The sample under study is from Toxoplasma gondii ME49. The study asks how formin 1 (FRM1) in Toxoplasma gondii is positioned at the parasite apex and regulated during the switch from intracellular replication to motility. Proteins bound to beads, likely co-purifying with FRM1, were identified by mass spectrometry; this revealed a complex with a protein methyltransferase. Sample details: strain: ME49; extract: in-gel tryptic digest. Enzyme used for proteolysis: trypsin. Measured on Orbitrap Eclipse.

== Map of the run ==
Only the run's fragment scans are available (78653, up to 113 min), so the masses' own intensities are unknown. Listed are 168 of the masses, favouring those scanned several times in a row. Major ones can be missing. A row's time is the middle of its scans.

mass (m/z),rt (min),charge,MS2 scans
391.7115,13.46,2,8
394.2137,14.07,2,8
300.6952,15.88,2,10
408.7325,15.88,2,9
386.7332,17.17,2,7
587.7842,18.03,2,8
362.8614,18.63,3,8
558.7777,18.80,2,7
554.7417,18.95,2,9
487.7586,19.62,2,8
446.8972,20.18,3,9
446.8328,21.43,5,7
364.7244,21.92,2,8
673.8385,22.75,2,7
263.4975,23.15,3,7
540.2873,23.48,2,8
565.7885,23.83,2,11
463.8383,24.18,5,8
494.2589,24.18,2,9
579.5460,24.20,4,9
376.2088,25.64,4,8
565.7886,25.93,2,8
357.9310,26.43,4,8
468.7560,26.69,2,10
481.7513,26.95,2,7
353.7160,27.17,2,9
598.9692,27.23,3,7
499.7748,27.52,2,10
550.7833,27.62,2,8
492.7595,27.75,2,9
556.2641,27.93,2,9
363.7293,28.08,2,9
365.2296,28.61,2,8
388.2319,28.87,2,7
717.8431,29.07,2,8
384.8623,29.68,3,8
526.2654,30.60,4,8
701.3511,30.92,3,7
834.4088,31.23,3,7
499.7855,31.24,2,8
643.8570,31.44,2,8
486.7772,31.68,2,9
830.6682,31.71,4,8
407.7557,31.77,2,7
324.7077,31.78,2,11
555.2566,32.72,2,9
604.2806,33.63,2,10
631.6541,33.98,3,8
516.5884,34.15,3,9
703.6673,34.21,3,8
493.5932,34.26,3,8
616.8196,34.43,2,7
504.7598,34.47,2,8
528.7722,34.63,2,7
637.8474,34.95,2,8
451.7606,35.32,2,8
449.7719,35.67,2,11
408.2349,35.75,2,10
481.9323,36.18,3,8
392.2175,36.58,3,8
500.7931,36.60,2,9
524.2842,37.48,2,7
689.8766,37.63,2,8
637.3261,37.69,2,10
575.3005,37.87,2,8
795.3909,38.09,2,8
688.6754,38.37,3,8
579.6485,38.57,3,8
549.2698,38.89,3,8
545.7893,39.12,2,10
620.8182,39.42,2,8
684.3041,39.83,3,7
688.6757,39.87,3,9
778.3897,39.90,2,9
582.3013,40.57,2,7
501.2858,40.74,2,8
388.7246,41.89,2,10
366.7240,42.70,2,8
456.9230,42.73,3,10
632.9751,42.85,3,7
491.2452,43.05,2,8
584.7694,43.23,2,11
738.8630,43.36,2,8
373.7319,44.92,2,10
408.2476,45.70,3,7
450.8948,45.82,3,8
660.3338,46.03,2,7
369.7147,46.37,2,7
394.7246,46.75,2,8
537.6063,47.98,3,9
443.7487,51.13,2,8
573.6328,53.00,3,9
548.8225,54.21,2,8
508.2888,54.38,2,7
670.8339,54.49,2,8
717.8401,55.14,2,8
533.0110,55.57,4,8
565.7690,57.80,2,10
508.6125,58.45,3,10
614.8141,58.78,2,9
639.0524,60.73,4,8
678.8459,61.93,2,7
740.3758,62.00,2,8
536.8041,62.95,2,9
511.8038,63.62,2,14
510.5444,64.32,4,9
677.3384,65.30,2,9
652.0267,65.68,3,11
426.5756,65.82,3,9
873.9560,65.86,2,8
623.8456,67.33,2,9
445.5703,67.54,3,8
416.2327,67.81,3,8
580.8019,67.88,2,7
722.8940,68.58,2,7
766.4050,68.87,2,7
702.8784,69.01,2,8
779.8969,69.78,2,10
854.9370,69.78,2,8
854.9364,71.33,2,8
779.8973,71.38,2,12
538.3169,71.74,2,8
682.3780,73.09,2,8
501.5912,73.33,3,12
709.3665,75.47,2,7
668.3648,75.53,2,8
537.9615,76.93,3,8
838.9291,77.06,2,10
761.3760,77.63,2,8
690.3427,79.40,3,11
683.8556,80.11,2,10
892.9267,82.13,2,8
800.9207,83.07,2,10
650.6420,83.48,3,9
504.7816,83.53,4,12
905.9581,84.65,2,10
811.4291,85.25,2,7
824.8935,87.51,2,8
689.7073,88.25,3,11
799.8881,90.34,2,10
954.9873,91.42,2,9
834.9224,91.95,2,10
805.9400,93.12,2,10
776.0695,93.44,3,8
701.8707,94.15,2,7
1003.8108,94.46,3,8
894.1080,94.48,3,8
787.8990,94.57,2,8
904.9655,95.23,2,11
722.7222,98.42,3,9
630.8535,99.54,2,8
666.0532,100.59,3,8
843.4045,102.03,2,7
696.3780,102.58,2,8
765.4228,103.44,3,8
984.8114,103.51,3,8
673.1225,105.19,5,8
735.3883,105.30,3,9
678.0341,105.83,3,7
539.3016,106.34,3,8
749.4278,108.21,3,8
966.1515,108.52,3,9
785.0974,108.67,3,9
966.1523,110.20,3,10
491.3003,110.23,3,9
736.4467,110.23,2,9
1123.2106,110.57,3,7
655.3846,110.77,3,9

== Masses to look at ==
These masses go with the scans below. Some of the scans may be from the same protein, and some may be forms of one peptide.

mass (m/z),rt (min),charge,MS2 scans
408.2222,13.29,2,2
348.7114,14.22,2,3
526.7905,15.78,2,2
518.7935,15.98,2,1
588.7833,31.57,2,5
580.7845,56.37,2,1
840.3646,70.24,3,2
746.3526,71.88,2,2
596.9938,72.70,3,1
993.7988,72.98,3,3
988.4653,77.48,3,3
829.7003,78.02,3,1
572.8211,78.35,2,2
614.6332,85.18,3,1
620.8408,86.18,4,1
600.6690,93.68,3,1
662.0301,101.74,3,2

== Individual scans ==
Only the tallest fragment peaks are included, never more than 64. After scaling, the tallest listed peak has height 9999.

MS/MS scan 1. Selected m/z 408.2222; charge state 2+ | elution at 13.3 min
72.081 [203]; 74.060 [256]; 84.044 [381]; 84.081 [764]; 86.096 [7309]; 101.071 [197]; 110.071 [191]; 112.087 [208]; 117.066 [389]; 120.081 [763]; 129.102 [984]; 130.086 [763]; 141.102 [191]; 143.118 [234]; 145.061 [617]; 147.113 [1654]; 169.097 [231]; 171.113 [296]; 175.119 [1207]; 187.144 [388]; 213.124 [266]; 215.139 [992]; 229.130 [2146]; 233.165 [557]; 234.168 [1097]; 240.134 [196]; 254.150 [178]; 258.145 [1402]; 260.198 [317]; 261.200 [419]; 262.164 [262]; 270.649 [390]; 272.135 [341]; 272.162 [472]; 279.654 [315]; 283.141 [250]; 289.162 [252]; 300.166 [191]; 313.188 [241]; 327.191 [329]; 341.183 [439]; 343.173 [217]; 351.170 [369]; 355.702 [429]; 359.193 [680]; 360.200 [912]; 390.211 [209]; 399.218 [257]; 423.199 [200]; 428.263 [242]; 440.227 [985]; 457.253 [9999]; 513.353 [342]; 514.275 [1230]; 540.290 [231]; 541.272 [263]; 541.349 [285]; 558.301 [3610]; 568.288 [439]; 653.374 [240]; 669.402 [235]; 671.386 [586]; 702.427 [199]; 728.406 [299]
Interpretation: SGVRGPDK 0.20; alternatively SGVRGDPK 0.15
Labelled peaks for the leading candidate: 72.081: imm(V); 84.081: imm(K-NH3); 112.087: imm(R-NH3); 117.066: a2; 129.102: y1-H2O; 130.086: y1-NH3; 145.061: b2; 147.113: y1; 229.130: b5^2; 327.191: y6-H2O^2; 341.183: y3-H2O; 355.702: y7-H2O^2; 359.193: y3; 399.218: prec-H2O^2; 440.227: b5-NH3; 457.253: b5; 653.374: y6-H2O; 671.386: y6; 728.406: y7

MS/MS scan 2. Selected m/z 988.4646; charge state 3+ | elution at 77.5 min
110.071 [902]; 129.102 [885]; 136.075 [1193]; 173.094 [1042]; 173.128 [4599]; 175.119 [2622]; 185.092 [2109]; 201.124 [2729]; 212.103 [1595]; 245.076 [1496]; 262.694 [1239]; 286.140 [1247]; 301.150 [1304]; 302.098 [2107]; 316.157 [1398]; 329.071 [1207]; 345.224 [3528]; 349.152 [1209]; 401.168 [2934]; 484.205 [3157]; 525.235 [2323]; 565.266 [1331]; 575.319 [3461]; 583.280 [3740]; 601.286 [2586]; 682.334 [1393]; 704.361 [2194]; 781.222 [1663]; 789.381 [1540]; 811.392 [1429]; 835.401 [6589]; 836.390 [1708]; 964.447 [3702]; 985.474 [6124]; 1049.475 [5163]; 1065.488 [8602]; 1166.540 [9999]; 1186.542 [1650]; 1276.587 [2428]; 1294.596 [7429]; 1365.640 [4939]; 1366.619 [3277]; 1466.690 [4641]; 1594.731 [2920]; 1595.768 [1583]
Interpretation: TVDEGVVEENPSLQTAQTTEMETEGLR 0.99
Source protein: Uncharacterized protein (TGRH88_070520, A0A7J6K3M1)
Labelled peaks: 173.094: internal TA; 173.128: a2; 175.119: y1; 185.092: internal PS; 201.124: b2; 212.103: internal NP; 245.076: internal DE; 286.140: internal EGV; 301.150: internal QTA; 302.098: internal DEG; 345.224: y3; 401.168: internal VDEG; 484.205: b5-H2O; 575.319: y5; 583.280: b6-H2O; 601.286: b6; 682.334: b7-H2O; 704.361: y6; 811.392: b8-H2O; 835.401: y7; 964.447: y8; 1065.488: y9; 1166.540: y10; 1276.587: y11-H2O; 1294.596: y11; 1365.640: y12; 1466.690: y13; 1594.731: y14

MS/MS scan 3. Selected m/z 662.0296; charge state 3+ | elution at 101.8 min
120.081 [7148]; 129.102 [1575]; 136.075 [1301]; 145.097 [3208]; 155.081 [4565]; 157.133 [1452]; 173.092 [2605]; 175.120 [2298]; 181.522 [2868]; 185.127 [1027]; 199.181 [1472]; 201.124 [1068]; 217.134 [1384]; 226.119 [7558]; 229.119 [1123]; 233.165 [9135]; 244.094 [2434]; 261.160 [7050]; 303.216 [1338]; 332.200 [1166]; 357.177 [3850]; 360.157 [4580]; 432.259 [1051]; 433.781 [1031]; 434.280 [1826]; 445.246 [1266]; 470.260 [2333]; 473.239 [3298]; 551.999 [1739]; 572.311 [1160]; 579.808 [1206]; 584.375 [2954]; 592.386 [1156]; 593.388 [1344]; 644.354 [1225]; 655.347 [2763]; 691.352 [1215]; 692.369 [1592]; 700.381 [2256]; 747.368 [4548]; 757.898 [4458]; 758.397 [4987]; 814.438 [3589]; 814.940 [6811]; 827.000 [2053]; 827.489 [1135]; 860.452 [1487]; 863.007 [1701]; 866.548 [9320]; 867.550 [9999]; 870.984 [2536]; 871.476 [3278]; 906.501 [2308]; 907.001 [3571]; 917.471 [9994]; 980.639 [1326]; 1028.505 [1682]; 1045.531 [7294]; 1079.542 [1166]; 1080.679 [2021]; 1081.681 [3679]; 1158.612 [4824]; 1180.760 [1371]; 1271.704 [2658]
Interpretation: ATALLDQLLQGLGEEEKR 0.99
Source protein: Pentatricopeptide repeat domain-containing protein (TGME49_252210, S8FAS9)
Labelled peaks: 145.097: a2; 155.081: b2-H2O; 173.092: b2; 175.120: y1; 226.119: b3-H2O; 303.216: y2; 357.177: internal LDQ; 432.259: y3; 470.260: internal LLDQ; 579.808: y10^2; 700.381: y12^2; 747.368: y6; 757.898: y13^2; 758.397: y13^2 isotope; 814.438: y14^2; 814.940: y14^2 isotope; 860.452: y7; 870.984: y15^2; 906.501: y16^2; 907.001: y16^2 isotope; 917.471: y8; 1028.505: y9-NH3; 1045.531: y9; 1158.612: y10; 1271.704: y11
Probable second peptide in the scan: FLAPFDLVTIPGKPLVQK (3+, m/z 661.73): 261.160: b2; 332.200: b3; 584.375: y5; 691.352: b6; 866.548: y8; 1080.679: y10

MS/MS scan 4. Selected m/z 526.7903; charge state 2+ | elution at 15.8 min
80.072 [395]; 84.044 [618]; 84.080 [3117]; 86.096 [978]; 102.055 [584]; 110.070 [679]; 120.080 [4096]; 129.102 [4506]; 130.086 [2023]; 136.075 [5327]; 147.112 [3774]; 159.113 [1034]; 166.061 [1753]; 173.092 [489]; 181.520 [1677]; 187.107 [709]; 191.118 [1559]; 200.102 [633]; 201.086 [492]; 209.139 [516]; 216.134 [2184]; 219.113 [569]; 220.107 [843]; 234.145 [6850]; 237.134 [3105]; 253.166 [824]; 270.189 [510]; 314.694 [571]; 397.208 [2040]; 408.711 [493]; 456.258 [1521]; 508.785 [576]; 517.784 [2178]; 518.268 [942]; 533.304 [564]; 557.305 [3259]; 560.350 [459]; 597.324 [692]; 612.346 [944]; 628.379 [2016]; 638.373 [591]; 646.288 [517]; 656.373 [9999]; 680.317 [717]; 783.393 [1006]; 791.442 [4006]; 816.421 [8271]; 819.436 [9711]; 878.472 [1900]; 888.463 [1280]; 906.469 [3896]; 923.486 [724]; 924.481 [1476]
Interpretation: LRADTVYSK 0.99
Source protein: Uncharacterized protein (TGRH88_070520, A0A7J6K3M1)
Labelled peaks: 84.080: imm(K-NH3); 86.096: imm(L/I); 129.102: y1-H2O; 130.086: y1-NH3; 136.075: imm(Y); 147.112: y1; 216.134: y2-H2O; 234.145: y2; 253.166: b2-NH3; 270.189: b2; 397.208: y3; 456.258: b4; 517.784: prec-H2O^2; 557.305: b5; 597.324: y5; 628.379: a6; 656.373: b6; 783.393: y7; 791.442: a7; 819.436: b7; 878.472: a8; 888.463: b8-H2O; 906.469: b8

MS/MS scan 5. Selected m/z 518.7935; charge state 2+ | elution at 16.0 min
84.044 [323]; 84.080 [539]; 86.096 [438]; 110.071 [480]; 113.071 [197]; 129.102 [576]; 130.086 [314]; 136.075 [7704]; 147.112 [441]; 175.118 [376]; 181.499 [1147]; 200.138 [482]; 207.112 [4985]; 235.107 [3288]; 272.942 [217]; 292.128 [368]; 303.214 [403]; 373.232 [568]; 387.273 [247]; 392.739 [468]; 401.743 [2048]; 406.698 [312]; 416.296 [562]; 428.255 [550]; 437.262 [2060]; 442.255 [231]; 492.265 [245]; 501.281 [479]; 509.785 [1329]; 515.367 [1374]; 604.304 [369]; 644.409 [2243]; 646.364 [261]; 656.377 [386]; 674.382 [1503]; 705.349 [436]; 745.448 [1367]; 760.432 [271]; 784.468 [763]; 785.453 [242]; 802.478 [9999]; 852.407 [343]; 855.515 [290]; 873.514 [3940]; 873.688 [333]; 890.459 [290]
Interpretation: YAGTEVIRK 0.99
Source protein: Uncharacterized protein (TGRH88_070520, A0A7J6K3M1)
Labelled peaks: 84.044: imm(E-H2O); 84.080: imm(K-NH3); 86.096: imm(L/I); 129.102: y1-H2O; 130.086: y1-NH3; 136.075: imm(Y); 147.112: y1; 207.112: a2; 235.107: b2; 292.128: b3; 303.214: y2; 373.232: y6^2; 392.739: y7-H2O^2; 401.743: y7^2; 416.296: y3; 428.255: y8-H2O^2; 437.262: y8^2; 509.785: prec-H2O^2; 515.367: y4; 644.409: y5; 745.448: y6; 784.468: y7-H2O; 785.453: y7-NH3; 802.478: y7; 873.514: y8

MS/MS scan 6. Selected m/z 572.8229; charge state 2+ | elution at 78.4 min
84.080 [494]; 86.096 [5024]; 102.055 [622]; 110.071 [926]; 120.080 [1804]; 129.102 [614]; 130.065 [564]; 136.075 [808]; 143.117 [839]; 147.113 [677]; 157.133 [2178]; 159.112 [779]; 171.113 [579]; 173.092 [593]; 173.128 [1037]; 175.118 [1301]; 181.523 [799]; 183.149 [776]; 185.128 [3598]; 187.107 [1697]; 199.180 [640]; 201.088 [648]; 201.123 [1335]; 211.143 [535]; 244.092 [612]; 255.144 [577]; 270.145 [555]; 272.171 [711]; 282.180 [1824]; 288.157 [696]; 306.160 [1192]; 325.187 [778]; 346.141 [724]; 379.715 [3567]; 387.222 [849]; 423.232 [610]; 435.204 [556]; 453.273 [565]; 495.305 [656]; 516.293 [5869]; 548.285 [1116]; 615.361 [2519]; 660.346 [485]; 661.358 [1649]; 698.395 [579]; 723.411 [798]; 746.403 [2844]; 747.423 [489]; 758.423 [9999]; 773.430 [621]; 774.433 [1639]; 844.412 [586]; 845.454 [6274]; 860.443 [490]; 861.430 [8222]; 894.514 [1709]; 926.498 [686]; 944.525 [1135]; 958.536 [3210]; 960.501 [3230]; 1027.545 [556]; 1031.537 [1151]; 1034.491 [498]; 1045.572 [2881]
Interpretation: VSLSPLIEMR 0.99
Source protein: Myosin G (TGME49_314780, A0A125YV37)
Labelled peaks: 86.096: imm(L/I); 102.055: imm(E); 159.112: a2; 173.128: internal SL-CO; 175.118: y1; 183.149: internal PL-CO; 187.107: b2; 201.123: internal SL; 211.143: internal PL; 270.145: internal SLS-H2O; 282.180: b3-H2O; 288.157: internal SLS; 306.160: y2; 379.715: y6^2; 387.222: b4; 423.232: y7^2; 435.204: y3; 453.273: internal PLIE; 548.285: y4; 758.423: y6; 845.454: y7; 958.536: y8; 1045.572: y9

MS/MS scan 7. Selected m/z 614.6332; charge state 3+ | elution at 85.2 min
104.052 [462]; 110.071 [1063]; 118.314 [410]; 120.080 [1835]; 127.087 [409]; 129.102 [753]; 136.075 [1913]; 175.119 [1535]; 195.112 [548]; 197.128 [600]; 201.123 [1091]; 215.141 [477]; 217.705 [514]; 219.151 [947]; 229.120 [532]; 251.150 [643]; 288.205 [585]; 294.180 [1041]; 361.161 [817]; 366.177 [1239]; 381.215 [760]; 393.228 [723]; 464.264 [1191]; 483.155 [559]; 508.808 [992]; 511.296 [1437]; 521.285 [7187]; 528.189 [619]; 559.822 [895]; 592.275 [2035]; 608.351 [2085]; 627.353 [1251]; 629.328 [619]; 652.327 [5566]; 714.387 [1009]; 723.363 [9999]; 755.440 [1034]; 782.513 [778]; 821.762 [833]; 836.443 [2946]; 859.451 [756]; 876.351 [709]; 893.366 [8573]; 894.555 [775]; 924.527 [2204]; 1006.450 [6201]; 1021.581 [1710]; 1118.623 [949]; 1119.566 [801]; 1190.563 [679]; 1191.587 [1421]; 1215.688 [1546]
Interpretation: HIDPEEGDLLAMGAAFR 0.99
Source protein: Myosin G (TGME49_314780, A0A125YV37)
Labelled peaks: 104.052: imm(M); 110.071: imm(H); 120.080: imm(F); 175.119: y1; 201.123: internal ID-CO; 229.120: internal ID; 251.150: b2; 361.161: b6^2; 366.177: b3; 393.228: y3; 464.264: y4; 521.285: y5; 592.275: b5; 652.327: y6; 723.363: y7; 836.443: y8; 893.366: b8; 1006.450: b9; 1190.563: b11

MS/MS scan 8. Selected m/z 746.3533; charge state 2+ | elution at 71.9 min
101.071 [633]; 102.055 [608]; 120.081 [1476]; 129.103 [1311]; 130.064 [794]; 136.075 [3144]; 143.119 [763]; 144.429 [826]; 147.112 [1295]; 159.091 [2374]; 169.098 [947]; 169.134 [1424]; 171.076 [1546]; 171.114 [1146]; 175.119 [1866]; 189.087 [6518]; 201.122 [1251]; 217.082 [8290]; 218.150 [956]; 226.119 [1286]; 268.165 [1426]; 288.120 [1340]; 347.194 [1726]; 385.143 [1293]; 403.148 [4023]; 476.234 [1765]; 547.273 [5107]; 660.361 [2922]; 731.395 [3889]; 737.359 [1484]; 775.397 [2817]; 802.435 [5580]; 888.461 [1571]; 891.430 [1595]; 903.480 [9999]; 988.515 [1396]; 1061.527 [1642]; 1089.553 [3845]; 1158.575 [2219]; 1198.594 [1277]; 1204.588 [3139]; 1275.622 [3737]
Interpretation: SEADWTAAIAEEAK 0.99
Source protein: Myosin G (TGME49_314780, A0A125YV37)
Labelled peaks: 102.055: imm(E); 129.103: y1-H2O; 147.112: y1; 159.091: imm(W); 189.087: a2; 201.122: y2-NH3; 217.082: b2; 218.150: y2; 288.120: b3; 347.194: y3; 403.148: b4; 476.234: y4; 547.273: y5; 660.361: y6; 731.395: y7; 737.359: prec-H2O^2; 802.435: y8; 903.480: y9; 1089.553: y10; 1204.588: y11; 1275.622: y12

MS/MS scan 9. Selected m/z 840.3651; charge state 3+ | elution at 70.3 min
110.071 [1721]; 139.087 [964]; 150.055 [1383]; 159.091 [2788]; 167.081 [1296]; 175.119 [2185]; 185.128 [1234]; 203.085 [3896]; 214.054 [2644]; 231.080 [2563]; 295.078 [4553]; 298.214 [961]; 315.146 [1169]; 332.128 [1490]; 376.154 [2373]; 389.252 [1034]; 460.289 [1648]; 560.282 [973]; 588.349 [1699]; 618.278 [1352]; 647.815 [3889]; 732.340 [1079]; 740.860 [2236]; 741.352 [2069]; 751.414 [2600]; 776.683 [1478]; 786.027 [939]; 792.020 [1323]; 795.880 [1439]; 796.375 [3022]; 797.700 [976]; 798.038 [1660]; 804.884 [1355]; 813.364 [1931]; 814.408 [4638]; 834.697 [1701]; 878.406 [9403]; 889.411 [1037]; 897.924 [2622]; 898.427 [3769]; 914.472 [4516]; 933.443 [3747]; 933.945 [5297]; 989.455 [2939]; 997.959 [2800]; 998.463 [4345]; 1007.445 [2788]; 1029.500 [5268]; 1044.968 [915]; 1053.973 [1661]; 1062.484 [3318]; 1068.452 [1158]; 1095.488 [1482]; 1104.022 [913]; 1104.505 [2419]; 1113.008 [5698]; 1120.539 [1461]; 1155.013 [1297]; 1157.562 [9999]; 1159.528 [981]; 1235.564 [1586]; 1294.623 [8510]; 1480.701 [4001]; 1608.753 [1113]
Interpretation: M[Oxidation]M[Oxidation]TEEAWQWHQDYYQATIR 0.99
Source protein: Uncharacterized protein (TGRH88_070520, A0A7J6K3M1)
Labelled peaks: 110.071: imm(H); 159.091: imm(W); 175.119: y1; 231.080: b2-CH4SO; 295.078: b2; 315.146: internal WQ; 332.128: b3-CH4SO; 389.252: y3; 460.289: y4; 588.349: y5; 647.815: y10^2; 732.340: y11-NH3^2; 740.860: y11^2; 751.414: y6; 795.880: y12-H2O^2; 796.375: y12-NH3^2; 804.884: y12^2; 834.697: prec-NH3^3; 889.411: y13-NH3^2; 897.924: y13^2; 898.427: y13^2 isotope; 914.472: y7; 933.443: y14^2; 933.945: y14^2 isotope; 989.455: y15-NH3^2; 997.959: y15^2; 998.463: y15^2 isotope; 1029.500: y8; 1053.973: y16-NH3^2; 1062.484: y16^2; 1104.505: y17-NH3^2; 1113.008: y17^2; 1157.562: y9; 1294.623: y10; 1480.701: y11; 1608.753: y12
Probable second peptide in the scan: AILM[Oxidation]DLEPGTM[Oxidation]DSVR (2+, m/z 840.40): 185.128: b2; 298.214: b3; 878.406: y8; 1007.445: y9; 1120.539: y10; 1235.564: y11

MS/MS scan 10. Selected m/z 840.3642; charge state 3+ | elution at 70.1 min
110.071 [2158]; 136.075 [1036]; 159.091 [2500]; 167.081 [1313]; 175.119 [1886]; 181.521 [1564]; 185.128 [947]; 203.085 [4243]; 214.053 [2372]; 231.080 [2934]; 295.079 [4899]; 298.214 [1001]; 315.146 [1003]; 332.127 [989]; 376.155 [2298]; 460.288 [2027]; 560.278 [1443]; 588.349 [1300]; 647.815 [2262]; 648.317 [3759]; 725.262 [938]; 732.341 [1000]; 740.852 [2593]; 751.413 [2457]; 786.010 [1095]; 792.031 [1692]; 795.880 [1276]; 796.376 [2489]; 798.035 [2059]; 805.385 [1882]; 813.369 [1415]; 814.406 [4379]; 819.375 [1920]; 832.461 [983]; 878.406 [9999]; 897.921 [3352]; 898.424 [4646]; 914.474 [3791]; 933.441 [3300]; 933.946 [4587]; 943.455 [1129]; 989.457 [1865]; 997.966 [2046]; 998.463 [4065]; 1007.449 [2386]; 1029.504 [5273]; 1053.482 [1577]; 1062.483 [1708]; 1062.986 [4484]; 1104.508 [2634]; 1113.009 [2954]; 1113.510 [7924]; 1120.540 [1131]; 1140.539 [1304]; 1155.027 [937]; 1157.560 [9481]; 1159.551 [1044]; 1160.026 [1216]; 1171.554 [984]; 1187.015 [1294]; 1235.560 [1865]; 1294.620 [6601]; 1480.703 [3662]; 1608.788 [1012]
Same precursor as scan 9 and at about the same time. Shared peaks include scan 9's y10^2, y11, y11^2, y13^2, y14^2, y15^2, y16^2 and y17^2.
Interpretation: M[Oxidation]M[Oxidation]TEEAWQWHQDYYQATIR 0.99
Source protein: Uncharacterized protein (TGRH88_070520, A0A7J6K3M1)
Labelled peaks: 110.071: imm(H); 136.075: imm(Y); 159.091: imm(W); 175.119: y1; 231.080: b2-CH4SO; 295.079: b2; 315.146: internal WQ; 332.127: b3-CH4SO; 460.288: y4; 588.349: y5; 647.815: y10^2; 732.341: y11-NH3^2; 740.852: y11^2; 751.413: y6; 795.880: y12-H2O^2; 796.376: y12-NH3^2; 897.921: y13^2; 898.424: y13^2 isotope; 914.474: y7; 933.441: y14^2; 933.946: y14^2 isotope; 989.457: y15-NH3^2; 997.966: y15^2; 998.463: y15^2 isotope; 1029.504: y8; 1053.482: y16-H2O^2; 1062.483: y16^2; 1113.009: y17^2; 1140.539: y9-NH3; 1157.560: y9; 1294.620: y10; 1480.703: y11
Probable second peptide in the scan: AILM[Oxidation]DLEPGTM[Oxidation]DSVR (2+, m/z 840.40): 185.128: b2; 298.214: b3; 560.278: b5; 878.406: y8; 1007.449: y9; 1120.540: y10; 1235.560: y11

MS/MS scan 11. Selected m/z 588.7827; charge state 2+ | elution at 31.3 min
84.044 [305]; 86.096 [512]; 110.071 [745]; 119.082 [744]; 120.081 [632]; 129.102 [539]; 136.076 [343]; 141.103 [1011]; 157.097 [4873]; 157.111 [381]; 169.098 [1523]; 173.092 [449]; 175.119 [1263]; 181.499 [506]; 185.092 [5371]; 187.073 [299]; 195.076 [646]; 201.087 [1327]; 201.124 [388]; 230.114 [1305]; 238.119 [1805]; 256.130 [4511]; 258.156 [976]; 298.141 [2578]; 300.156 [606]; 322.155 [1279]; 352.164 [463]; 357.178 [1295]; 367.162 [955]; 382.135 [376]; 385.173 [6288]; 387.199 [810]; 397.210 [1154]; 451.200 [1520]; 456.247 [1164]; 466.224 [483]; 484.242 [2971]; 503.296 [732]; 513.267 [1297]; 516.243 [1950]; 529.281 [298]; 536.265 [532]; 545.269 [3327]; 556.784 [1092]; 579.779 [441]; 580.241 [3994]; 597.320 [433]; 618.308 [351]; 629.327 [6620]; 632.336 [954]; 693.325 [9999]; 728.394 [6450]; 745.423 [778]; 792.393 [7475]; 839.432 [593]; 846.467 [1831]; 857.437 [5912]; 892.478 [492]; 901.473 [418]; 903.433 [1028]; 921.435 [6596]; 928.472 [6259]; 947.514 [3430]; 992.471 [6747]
Interpretation: SPAEVIEEM[Oxidation]R 0.99
Source protein: Uncharacterized protein (TGRH88_070520, A0A7J6K3M1)
Labelled peaks: 84.044: imm(E-H2O); 86.096: imm(L/I); 141.103: internal PA-CO; 157.097: a2; 169.098: internal PA; 173.092: internal AE-CO; 175.119: y1; 185.092: b2; 201.087: internal AE; 238.119: b3-H2O; 256.130: b3; 258.156: y2-CH4SO; 298.141: internal PAE; 300.156: internal AEV; 322.155: y2; 357.178: a4; 367.162: b4-H2O; 385.173: b4; 387.199: y3-CH4SO; 397.210: internal PAEV; 451.200: y3; 456.247: a5; 484.242: b5; 513.267: y9-CH4SO^2; 516.243: y4-CH4SO; 536.265: y9-H2O^2; 545.269: y9^2; 556.784: prec-CH4SO^2; 579.779: prec-H2O^2; 580.241: y4; 597.320: b6; 629.327: y5-CH4SO; 693.325: y5; 728.394: y6-CH4SO; 792.393: y6; 857.437: y7-CH4SO; 903.433: y7-H2O; 921.435: y7; 928.472: y8-CH4SO; 992.471: y8
Probable second peptide in the scan: TQTTLESLQR (2+, m/z 588.81): 230.114: b2; 503.296: y4; 632.336: y5; 745.423: y6; 846.467: y7; 947.514: y8

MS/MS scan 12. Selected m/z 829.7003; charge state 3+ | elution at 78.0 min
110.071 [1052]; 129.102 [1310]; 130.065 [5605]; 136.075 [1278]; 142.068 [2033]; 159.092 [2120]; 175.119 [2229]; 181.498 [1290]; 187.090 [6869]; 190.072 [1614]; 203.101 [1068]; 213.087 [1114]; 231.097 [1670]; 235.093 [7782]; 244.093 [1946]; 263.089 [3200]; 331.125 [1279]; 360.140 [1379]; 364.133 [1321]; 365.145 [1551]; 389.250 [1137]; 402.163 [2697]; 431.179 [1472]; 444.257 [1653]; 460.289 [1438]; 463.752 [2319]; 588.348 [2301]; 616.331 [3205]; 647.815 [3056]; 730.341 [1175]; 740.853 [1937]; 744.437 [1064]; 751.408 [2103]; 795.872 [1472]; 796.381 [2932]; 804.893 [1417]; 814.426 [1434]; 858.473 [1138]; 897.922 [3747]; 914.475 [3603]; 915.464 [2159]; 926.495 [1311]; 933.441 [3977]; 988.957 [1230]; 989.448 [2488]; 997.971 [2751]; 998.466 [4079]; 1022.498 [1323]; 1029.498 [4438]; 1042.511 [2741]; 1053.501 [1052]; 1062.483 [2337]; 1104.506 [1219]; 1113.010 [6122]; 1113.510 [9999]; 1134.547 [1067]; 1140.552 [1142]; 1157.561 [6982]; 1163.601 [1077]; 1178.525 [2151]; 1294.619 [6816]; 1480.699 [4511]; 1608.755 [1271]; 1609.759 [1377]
Compared with scan 10, this peptide measures about 31.99 Da lighter. Recurring here: scan 10's y10^2, y11, y11^2, y13^2, y14^2, y15^2, y16^2 and y17^2. Shifted by that mass: that scan's b2 to 263.089.
Interpretation: MMTEEAWQWHQDYYQATIR 0.99
Source protein: Uncharacterized protein (TGRH88_070520, A0A7J6K3M1)
Labelled peaks: 110.071: imm(H); 136.075: imm(Y); 159.092: imm(W); 175.119: y1; 203.101: internal TE-CO; 213.087: internal TE-H2O; 231.097: internal TE; 235.093: a2; 244.093: internal QD; 263.089: b2; 360.140: internal TEE; 364.133: b3; 389.250: y3; 431.179: internal TEEA; 460.289: y4; 588.348: y5; 647.815: y10^2; 740.853: y11^2; 751.408: y6; 795.872: y12-H2O^2; 897.922: y13^2; 914.475: y7; 933.441: y14^2; 988.957: y15-H2O^2; 989.448: y15-NH3^2; 997.971: y15^2; 998.466: y15^2 isotope; 1029.498: y8; 1062.483: y16^2; 1113.010: y17^2; 1113.510: y17^2 isotope; 1157.561: y9; 1178.525: y18^2; 1294.619: y10; 1480.699: y11; 1608.755: y12; 1609.759: y12 isotope

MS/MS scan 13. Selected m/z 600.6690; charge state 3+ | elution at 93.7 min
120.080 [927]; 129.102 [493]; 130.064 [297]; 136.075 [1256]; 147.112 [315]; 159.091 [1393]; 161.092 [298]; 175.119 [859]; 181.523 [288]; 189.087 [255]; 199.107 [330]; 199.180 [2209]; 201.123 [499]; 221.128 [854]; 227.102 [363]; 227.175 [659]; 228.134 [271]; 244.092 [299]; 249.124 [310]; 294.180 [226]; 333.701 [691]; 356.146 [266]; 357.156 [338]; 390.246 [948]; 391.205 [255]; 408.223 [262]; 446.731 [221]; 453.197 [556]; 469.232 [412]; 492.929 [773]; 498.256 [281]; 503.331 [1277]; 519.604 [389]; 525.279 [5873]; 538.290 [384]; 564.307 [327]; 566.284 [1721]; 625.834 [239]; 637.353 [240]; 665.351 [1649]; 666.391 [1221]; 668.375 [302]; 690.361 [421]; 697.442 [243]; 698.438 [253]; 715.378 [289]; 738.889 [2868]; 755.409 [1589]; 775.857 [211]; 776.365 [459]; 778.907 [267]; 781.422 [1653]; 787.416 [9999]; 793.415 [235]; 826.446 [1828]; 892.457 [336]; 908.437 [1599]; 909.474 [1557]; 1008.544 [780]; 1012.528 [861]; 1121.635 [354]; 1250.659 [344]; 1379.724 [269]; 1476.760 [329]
Interpretation: LLPPEELVQDYLSKR 0.99
Source protein: Myosin G (TGME49_314780, A0A125YV37)
Labelled peaks: 136.075: imm(Y); 175.119: y1; 199.107: internal PE-CO; 199.180: a2; 201.123: internal LS; 227.102: internal PE; 227.175: b2; 228.134: internal VQ; 244.092: internal QD; 333.701: y5^2; 356.146: internal PEE; 390.246: y3; 446.731: y7-NH3^2; 453.197: internal PPEE; 469.232: internal PEEL; 492.929: y12^3; 503.331: y4; 525.279: y13^3; 566.284: internal PPEEL; 625.834: y10^2; 665.351: internal PPEELV; 666.391: y5; 690.361: y11^2; 738.889: y12^2; 778.907: y13-NH3^2; 781.422: y6; 787.416: y13^2; 892.457: y7-NH3; 909.474: y7; 1008.544: y8; 1121.635: y9; 1250.659: y10; 1379.724: y11; 1476.760: y12
Probable second peptide in the scan: TSWASFLNFK (2+, m/z 600.81): 147.112: y1; 189.087: b2; 294.180: y2; 408.223: y3; 668.375: y5; 755.409: y6; 826.446: y7; 1012.528: y8

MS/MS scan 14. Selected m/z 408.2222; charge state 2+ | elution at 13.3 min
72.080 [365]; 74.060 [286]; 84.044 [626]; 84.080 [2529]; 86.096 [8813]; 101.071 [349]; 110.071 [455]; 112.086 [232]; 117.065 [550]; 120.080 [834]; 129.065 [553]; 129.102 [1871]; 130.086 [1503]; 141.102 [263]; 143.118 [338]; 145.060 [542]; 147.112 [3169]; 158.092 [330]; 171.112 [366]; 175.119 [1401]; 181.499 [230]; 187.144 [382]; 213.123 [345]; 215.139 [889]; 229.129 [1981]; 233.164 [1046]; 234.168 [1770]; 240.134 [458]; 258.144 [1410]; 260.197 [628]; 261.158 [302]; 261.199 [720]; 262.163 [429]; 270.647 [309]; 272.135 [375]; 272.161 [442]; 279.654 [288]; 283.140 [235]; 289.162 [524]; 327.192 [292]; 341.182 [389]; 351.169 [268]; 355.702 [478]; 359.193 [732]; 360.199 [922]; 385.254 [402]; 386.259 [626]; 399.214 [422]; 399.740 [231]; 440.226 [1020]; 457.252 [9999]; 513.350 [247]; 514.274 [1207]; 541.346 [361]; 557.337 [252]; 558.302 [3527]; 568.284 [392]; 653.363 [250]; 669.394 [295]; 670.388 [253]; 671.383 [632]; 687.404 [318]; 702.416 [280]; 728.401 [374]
Interpretation: SGVRGPDK 0.25; alternatively SGVRGDPK 0.15
Labelled peaks for the leading candidate: 72.080: imm(V); 84.080: imm(K-NH3); 112.086: imm(R-NH3); 117.065: a2; 129.102: y1-H2O; 130.086: y1-NH3; 145.060: b2; 147.112: y1; 229.129: b5^2; 327.192: y6-H2O^2; 341.182: y3-H2O; 355.702: y7-H2O^2; 359.193: y3; 399.214: prec-H2O^2; 440.226: b5-NH3; 457.252: b5; 671.383: y6; 728.401: y7

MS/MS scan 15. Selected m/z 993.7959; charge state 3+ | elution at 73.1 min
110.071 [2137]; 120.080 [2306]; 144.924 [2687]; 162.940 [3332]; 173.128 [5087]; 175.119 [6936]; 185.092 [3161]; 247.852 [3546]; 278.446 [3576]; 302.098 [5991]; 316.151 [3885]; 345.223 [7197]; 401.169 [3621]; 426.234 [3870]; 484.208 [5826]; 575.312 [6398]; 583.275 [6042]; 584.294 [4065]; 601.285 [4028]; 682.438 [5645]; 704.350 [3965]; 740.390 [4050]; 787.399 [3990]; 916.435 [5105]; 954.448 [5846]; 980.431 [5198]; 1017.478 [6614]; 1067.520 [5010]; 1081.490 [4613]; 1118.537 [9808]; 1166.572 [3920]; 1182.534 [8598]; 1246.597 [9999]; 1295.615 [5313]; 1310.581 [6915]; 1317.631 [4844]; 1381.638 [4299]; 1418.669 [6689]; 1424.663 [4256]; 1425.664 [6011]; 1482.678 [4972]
Relative to scan 2, this peptide measures about 15.99 Da heavier. The peaks in common include that scan's b6, y1, y3, y5 and y6. Moved by the same mass: scan 2's y8 to 980.431, y9 to 1081.490, y10 to 1182.534, y11 to 1310.581, y12 to 1381.638.
Interpretation: TVDEGVVEENPSLQTAQTTEM[Oxidation]ETEGLR 0.99
Source protein: Uncharacterized protein (TGRH88_070520, A0A7J6K3M1)
Labelled peaks: 173.128: a2; 175.119: y1; 185.092: internal PS; 302.098: internal DEG; 316.151: b3; 345.223: y3; 401.169: internal VDEG; 426.234: internal PSLQ; 484.208: b5-H2O; 575.312: y5; 583.275: b6-H2O; 601.285: b6; 704.350: y6; 787.399: y7-CH4SO; 916.435: y8-CH4SO; 954.448: y17^2; 980.431: y8; 1081.490: y9; 1118.537: y10-CH4SO; 1182.534: y10; 1246.597: y11-CH4SO; 1310.581: y11; 1317.631: y12-CH4SO; 1381.638: y12; 1418.669: y13-CH4SO; 1482.678: y13

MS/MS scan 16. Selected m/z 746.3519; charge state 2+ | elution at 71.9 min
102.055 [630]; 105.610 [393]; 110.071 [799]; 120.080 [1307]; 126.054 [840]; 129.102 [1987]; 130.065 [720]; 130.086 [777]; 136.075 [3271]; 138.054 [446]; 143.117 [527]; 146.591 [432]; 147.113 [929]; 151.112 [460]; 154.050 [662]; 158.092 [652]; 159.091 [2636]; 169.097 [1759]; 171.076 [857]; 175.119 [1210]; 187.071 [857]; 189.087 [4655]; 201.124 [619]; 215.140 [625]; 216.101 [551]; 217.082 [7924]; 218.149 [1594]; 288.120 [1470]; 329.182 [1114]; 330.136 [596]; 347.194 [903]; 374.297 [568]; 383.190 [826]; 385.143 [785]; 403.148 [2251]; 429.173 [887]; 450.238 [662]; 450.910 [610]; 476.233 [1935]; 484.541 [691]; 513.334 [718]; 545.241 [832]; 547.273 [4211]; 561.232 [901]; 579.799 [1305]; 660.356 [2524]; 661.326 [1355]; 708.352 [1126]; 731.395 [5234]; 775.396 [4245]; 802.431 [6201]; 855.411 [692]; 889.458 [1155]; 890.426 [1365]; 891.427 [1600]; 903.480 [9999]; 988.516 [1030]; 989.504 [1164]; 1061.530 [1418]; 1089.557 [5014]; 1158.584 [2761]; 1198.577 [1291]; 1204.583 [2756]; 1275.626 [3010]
The same precursor as scan 8 and at about the same time. Recurring here: scan 8's y5, y6, y7, y8, y9, y10, y11 and y12.
Interpretation: SEADWTAAIAEEAK 0.99
Source protein: Myosin G (TGME49_314780, A0A125YV37)
Labelled peaks: 102.055: imm(E); 129.102: y1-H2O; 130.086: y1-NH3; 147.113: y1; 159.091: imm(W); 187.071: internal AD; 189.087: a2; 201.124: y2-NH3; 217.082: b2; 218.149: y2; 288.120: b3; 329.182: y3-H2O; 347.194: y3; 403.148: b4; 476.233: y4; 547.273: y5; 660.356: y6; 731.395: y7; 802.431: y8; 903.480: y9; 1089.557: y10; 1204.583: y11; 1275.626: y12

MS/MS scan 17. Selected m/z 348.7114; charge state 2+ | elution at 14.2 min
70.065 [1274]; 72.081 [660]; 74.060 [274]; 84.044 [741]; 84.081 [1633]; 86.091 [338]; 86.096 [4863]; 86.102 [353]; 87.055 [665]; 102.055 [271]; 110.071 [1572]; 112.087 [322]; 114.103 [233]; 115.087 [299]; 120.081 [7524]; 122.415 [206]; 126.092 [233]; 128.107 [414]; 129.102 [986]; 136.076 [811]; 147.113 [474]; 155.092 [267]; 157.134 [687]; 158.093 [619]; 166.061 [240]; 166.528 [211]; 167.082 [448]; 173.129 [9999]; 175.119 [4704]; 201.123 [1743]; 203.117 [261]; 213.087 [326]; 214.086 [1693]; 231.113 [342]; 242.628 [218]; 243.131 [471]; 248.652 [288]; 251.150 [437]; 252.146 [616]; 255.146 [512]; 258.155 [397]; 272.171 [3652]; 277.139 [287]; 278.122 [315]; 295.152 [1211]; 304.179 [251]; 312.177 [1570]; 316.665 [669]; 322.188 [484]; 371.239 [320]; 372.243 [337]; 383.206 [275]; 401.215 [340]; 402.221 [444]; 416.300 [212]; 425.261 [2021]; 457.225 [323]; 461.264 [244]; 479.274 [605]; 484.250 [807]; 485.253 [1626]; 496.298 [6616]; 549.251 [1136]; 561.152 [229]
Interpretation: KPGAAPR 0.70
Source protein: Histidine acid phosphatase superfamily protein (TGRH88_076400, A0A7J6K3R2), if the peptide is right
Labelled peaks: 70.065: imm(P); 84.081: imm(K-NH3); 112.087: imm(R-NH3); 158.093: y1-NH3; 175.119: y1; 255.146: y2-NH3; 272.171: y2

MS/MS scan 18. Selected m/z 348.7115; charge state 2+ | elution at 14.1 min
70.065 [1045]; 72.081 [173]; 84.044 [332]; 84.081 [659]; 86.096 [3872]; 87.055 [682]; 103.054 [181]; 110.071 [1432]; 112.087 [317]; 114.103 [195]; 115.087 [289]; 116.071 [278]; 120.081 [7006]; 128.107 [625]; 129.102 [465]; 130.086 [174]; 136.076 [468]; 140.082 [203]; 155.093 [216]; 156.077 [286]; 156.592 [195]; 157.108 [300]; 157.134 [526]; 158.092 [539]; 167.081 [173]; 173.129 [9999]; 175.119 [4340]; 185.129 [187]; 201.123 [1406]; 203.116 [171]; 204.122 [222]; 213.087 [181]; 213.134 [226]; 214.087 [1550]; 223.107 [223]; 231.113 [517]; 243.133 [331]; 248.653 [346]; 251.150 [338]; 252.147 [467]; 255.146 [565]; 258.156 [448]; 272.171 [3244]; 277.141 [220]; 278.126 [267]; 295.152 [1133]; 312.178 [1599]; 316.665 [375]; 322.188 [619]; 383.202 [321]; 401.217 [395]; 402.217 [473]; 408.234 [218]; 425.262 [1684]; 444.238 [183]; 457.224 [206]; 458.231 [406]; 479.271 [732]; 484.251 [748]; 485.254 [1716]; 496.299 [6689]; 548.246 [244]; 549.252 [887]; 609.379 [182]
Interpretation: KPGAAPR 0.75
Source protein: Histidine acid phosphatase superfamily protein (TGRH88_076400, A0A7J6K3R2), if the peptide is right
Labelled peaks: 70.065: imm(P); 84.081: imm(K-NH3); 112.087: imm(R-NH3); 157.108: y1-H2O; 158.092: y1-NH3; 175.119: y1; 204.122: b5-H2O^2; 255.146: y2-NH3; 272.171: y2

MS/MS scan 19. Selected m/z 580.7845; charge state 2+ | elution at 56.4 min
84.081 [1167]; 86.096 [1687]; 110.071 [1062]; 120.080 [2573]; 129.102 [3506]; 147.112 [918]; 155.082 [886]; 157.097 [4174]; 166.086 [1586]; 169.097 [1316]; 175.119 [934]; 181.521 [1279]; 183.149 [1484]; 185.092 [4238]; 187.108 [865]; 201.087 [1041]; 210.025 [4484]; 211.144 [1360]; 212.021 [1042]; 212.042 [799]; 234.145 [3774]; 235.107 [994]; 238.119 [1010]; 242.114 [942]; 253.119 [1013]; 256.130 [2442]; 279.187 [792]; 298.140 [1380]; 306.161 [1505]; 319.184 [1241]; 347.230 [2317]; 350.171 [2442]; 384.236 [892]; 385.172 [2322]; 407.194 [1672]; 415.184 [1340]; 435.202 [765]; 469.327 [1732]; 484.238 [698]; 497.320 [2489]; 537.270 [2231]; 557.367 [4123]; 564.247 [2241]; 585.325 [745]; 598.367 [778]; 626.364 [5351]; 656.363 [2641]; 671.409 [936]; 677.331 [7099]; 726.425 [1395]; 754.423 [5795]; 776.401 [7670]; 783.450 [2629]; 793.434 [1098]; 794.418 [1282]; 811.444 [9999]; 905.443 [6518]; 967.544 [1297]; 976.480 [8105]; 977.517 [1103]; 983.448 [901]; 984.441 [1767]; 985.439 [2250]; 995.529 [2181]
Relative to scan 11, this peptide measures about 16.00 Da lighter. Shared peaks include that scan's b2, b3, b4, b5 and y1. Moved by the same mass: that scan's y2 to 306.161, y3 to 435.202, y4 to 564.247, y5 to 677.331, y6 to 776.401.
Interpretation: SPAEVIEEMR 0.99
Source protein: Uncharacterized protein (TGRH88_070520, A0A7J6K3M1)
Labelled peaks: 86.096: imm(L/I); 157.097: a2; 175.119: y1; 185.092: b2; 238.119: b3-H2O; 256.130: b3; 298.140: internal PAE; 306.161: y2; 385.172: b4; 435.202: y3; 484.238: b5; 537.270: y9^2; 564.247: y4; 677.331: y5; 776.401: y6; 905.443: y7; 976.480: y8

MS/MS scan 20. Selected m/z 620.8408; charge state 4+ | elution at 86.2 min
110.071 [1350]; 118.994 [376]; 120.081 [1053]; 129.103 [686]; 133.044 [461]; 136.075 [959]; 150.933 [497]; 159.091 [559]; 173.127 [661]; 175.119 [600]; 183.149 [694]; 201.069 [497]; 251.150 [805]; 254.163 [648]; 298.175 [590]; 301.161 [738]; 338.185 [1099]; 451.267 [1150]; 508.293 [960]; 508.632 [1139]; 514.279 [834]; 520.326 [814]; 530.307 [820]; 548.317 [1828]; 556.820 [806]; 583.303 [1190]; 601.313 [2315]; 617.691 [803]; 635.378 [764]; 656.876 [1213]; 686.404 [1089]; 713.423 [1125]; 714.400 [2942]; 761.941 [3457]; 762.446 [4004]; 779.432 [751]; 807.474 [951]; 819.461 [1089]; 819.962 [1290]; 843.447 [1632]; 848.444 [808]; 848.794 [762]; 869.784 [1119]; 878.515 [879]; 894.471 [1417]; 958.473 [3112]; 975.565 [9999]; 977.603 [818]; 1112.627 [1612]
Interpretation: RPM[Oxidation]LSLEDPLSLHPATAALIYR 0.99
Source protein: Myosin G (TGME49_314780, A0A125YV37)
Labelled peaks: 110.071: imm(H); 136.075: imm(Y); 175.119: y1; 251.150: internal LH; 254.163: b2; 298.175: internal PLS; 301.161: b5^2; 338.185: y2; 451.267: y3; 508.293: y14^3; 508.632: y14^3 isotope; 514.279: b4; 556.820: y10^2; 583.303: b5-H2O; 601.313: b5; 635.378: y5; 656.876: y12^2; 686.404: a6; 713.423: y13^2; 714.400: b6; 761.941: y14^2; 762.446: y14^2 isotope; 807.474: y7; 819.461: y15^2; 819.962: y15^2 isotope; 843.447: b7; 878.515: y8; 894.471: b8-CH4SO; 958.473: b8; 975.565: y9; 1112.627: y10

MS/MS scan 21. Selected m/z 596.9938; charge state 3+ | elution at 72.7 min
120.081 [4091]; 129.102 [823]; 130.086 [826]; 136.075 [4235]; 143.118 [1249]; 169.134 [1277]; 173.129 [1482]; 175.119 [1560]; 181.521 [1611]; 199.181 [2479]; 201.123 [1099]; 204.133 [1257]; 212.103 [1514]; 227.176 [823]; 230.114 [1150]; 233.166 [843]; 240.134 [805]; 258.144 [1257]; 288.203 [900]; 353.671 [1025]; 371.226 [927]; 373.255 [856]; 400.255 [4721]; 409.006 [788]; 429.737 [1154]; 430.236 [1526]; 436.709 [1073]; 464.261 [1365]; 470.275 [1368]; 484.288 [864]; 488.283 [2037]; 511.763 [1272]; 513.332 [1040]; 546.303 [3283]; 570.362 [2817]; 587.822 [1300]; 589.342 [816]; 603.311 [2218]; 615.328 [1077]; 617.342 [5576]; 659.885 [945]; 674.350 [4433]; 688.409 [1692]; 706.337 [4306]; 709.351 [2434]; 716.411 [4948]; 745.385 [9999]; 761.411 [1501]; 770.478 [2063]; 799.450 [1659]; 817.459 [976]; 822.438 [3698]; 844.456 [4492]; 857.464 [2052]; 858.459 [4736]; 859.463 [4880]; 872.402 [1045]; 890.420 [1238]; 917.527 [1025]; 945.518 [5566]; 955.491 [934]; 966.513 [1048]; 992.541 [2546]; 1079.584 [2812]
Interpretation: RLEAFVTQVAADDVVR 0.99
Source protein: Myosin G (TGME49_314780, A0A125YV37)
Labelled peaks: 120.081: imm(F); 175.119: y1; 373.255: y3; 464.261: b8-H2O^2; 470.275: b4; 488.283: y4; 603.311: y5; 617.342: b5; 674.350: y6; 716.411: b6; 745.385: y7; 799.450: b7-H2O; 817.459: b7; 844.456: y8; 917.527: a8; 945.518: b8; 955.491: y9-NH3
Probable second peptide in the scan: ISGLIYEEIR (2+, m/z 596.83): 201.123: b2; 258.144: b3; 288.203: y2; 709.351: y5; 822.438: y6; 992.541: y8

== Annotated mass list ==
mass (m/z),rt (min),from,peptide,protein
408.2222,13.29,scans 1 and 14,SGVRGPDK (only a guess),-
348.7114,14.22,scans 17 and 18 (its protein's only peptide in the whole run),KPGAAPR (uncertain),"Histidine acid phosphatase superfamily protein (A0A7J6K3R2), if the peptide is right (rests on one peptide)"
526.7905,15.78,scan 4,LRADTVYSK,Uncharacterized protein (A0A7J6K3M1)
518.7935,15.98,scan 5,YAGTEVIRK,Uncharacterized protein (A0A7J6K3M1)
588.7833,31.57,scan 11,SPAEVIEEM[Oxidation]R,Uncharacterized protein (A0A7J6K3M1)
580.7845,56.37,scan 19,SPAEVIEEMR,Uncharacterized protein (A0A7J6K3M1)
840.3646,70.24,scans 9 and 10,M[Oxidation]M[Oxidation]TEEAWQWHQDYYQATIR,Uncharacterized protein (A0A7J6K3M1)
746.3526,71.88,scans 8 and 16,SEADWTAAIAEEAK,Myosin G (A0A125YV37)
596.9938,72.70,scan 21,RLEAFVTQVAADDVVR,Myosin G (A0A125YV37)
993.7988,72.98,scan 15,TVDEGVVEENPSLQTAQTTEM[Oxidation]ETEGLR,Uncharacterized protein (A0A7J6K3M1)
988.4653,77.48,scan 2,TVDEGVVEENPSLQTAQTTEMETEGLR,Uncharacterized protein (A0A7J6K3M1)
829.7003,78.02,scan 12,MMTEEAWQWHQDYYQATIR,Uncharacterized protein (A0A7J6K3M1)
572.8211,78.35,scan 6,VSLSPLIEMR,Myosin G (A0A125YV37)
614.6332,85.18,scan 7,HIDPEEGDLLAMGAAFR,Myosin G (A0A125YV37)
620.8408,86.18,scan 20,RPM[Oxidation]LSLEDPLSLHPATAALIYR,Myosin G (A0A125YV37)
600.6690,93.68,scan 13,LLPPEELVQDYLSKR,Myosin G (A0A125YV37)
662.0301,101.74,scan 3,ATALLDQLLQGLGEEEKR,Pentatricopeptide repeat domain-containing protein (S8FAS9)

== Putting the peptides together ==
- Scans 2, 4, 5, 9, 10, 11, 12, 15 and 19: 5 peptides of Uncharacterized protein (TGRH88_070520, A0A7J6K3M1). These scans cover residues 10-45, 49-58, 72-90 and 142-150 of its 160 residues.
- Scans 6, 7, 8, 13, 16, 20 and 21: 6 peptides of Myosin G (TGME49_314780, A0A125YV37). These scans cover residues 1588-1602, 1612-1633, 1691-1721, 1765-1774 and 2025-2040 of its 2059 residues.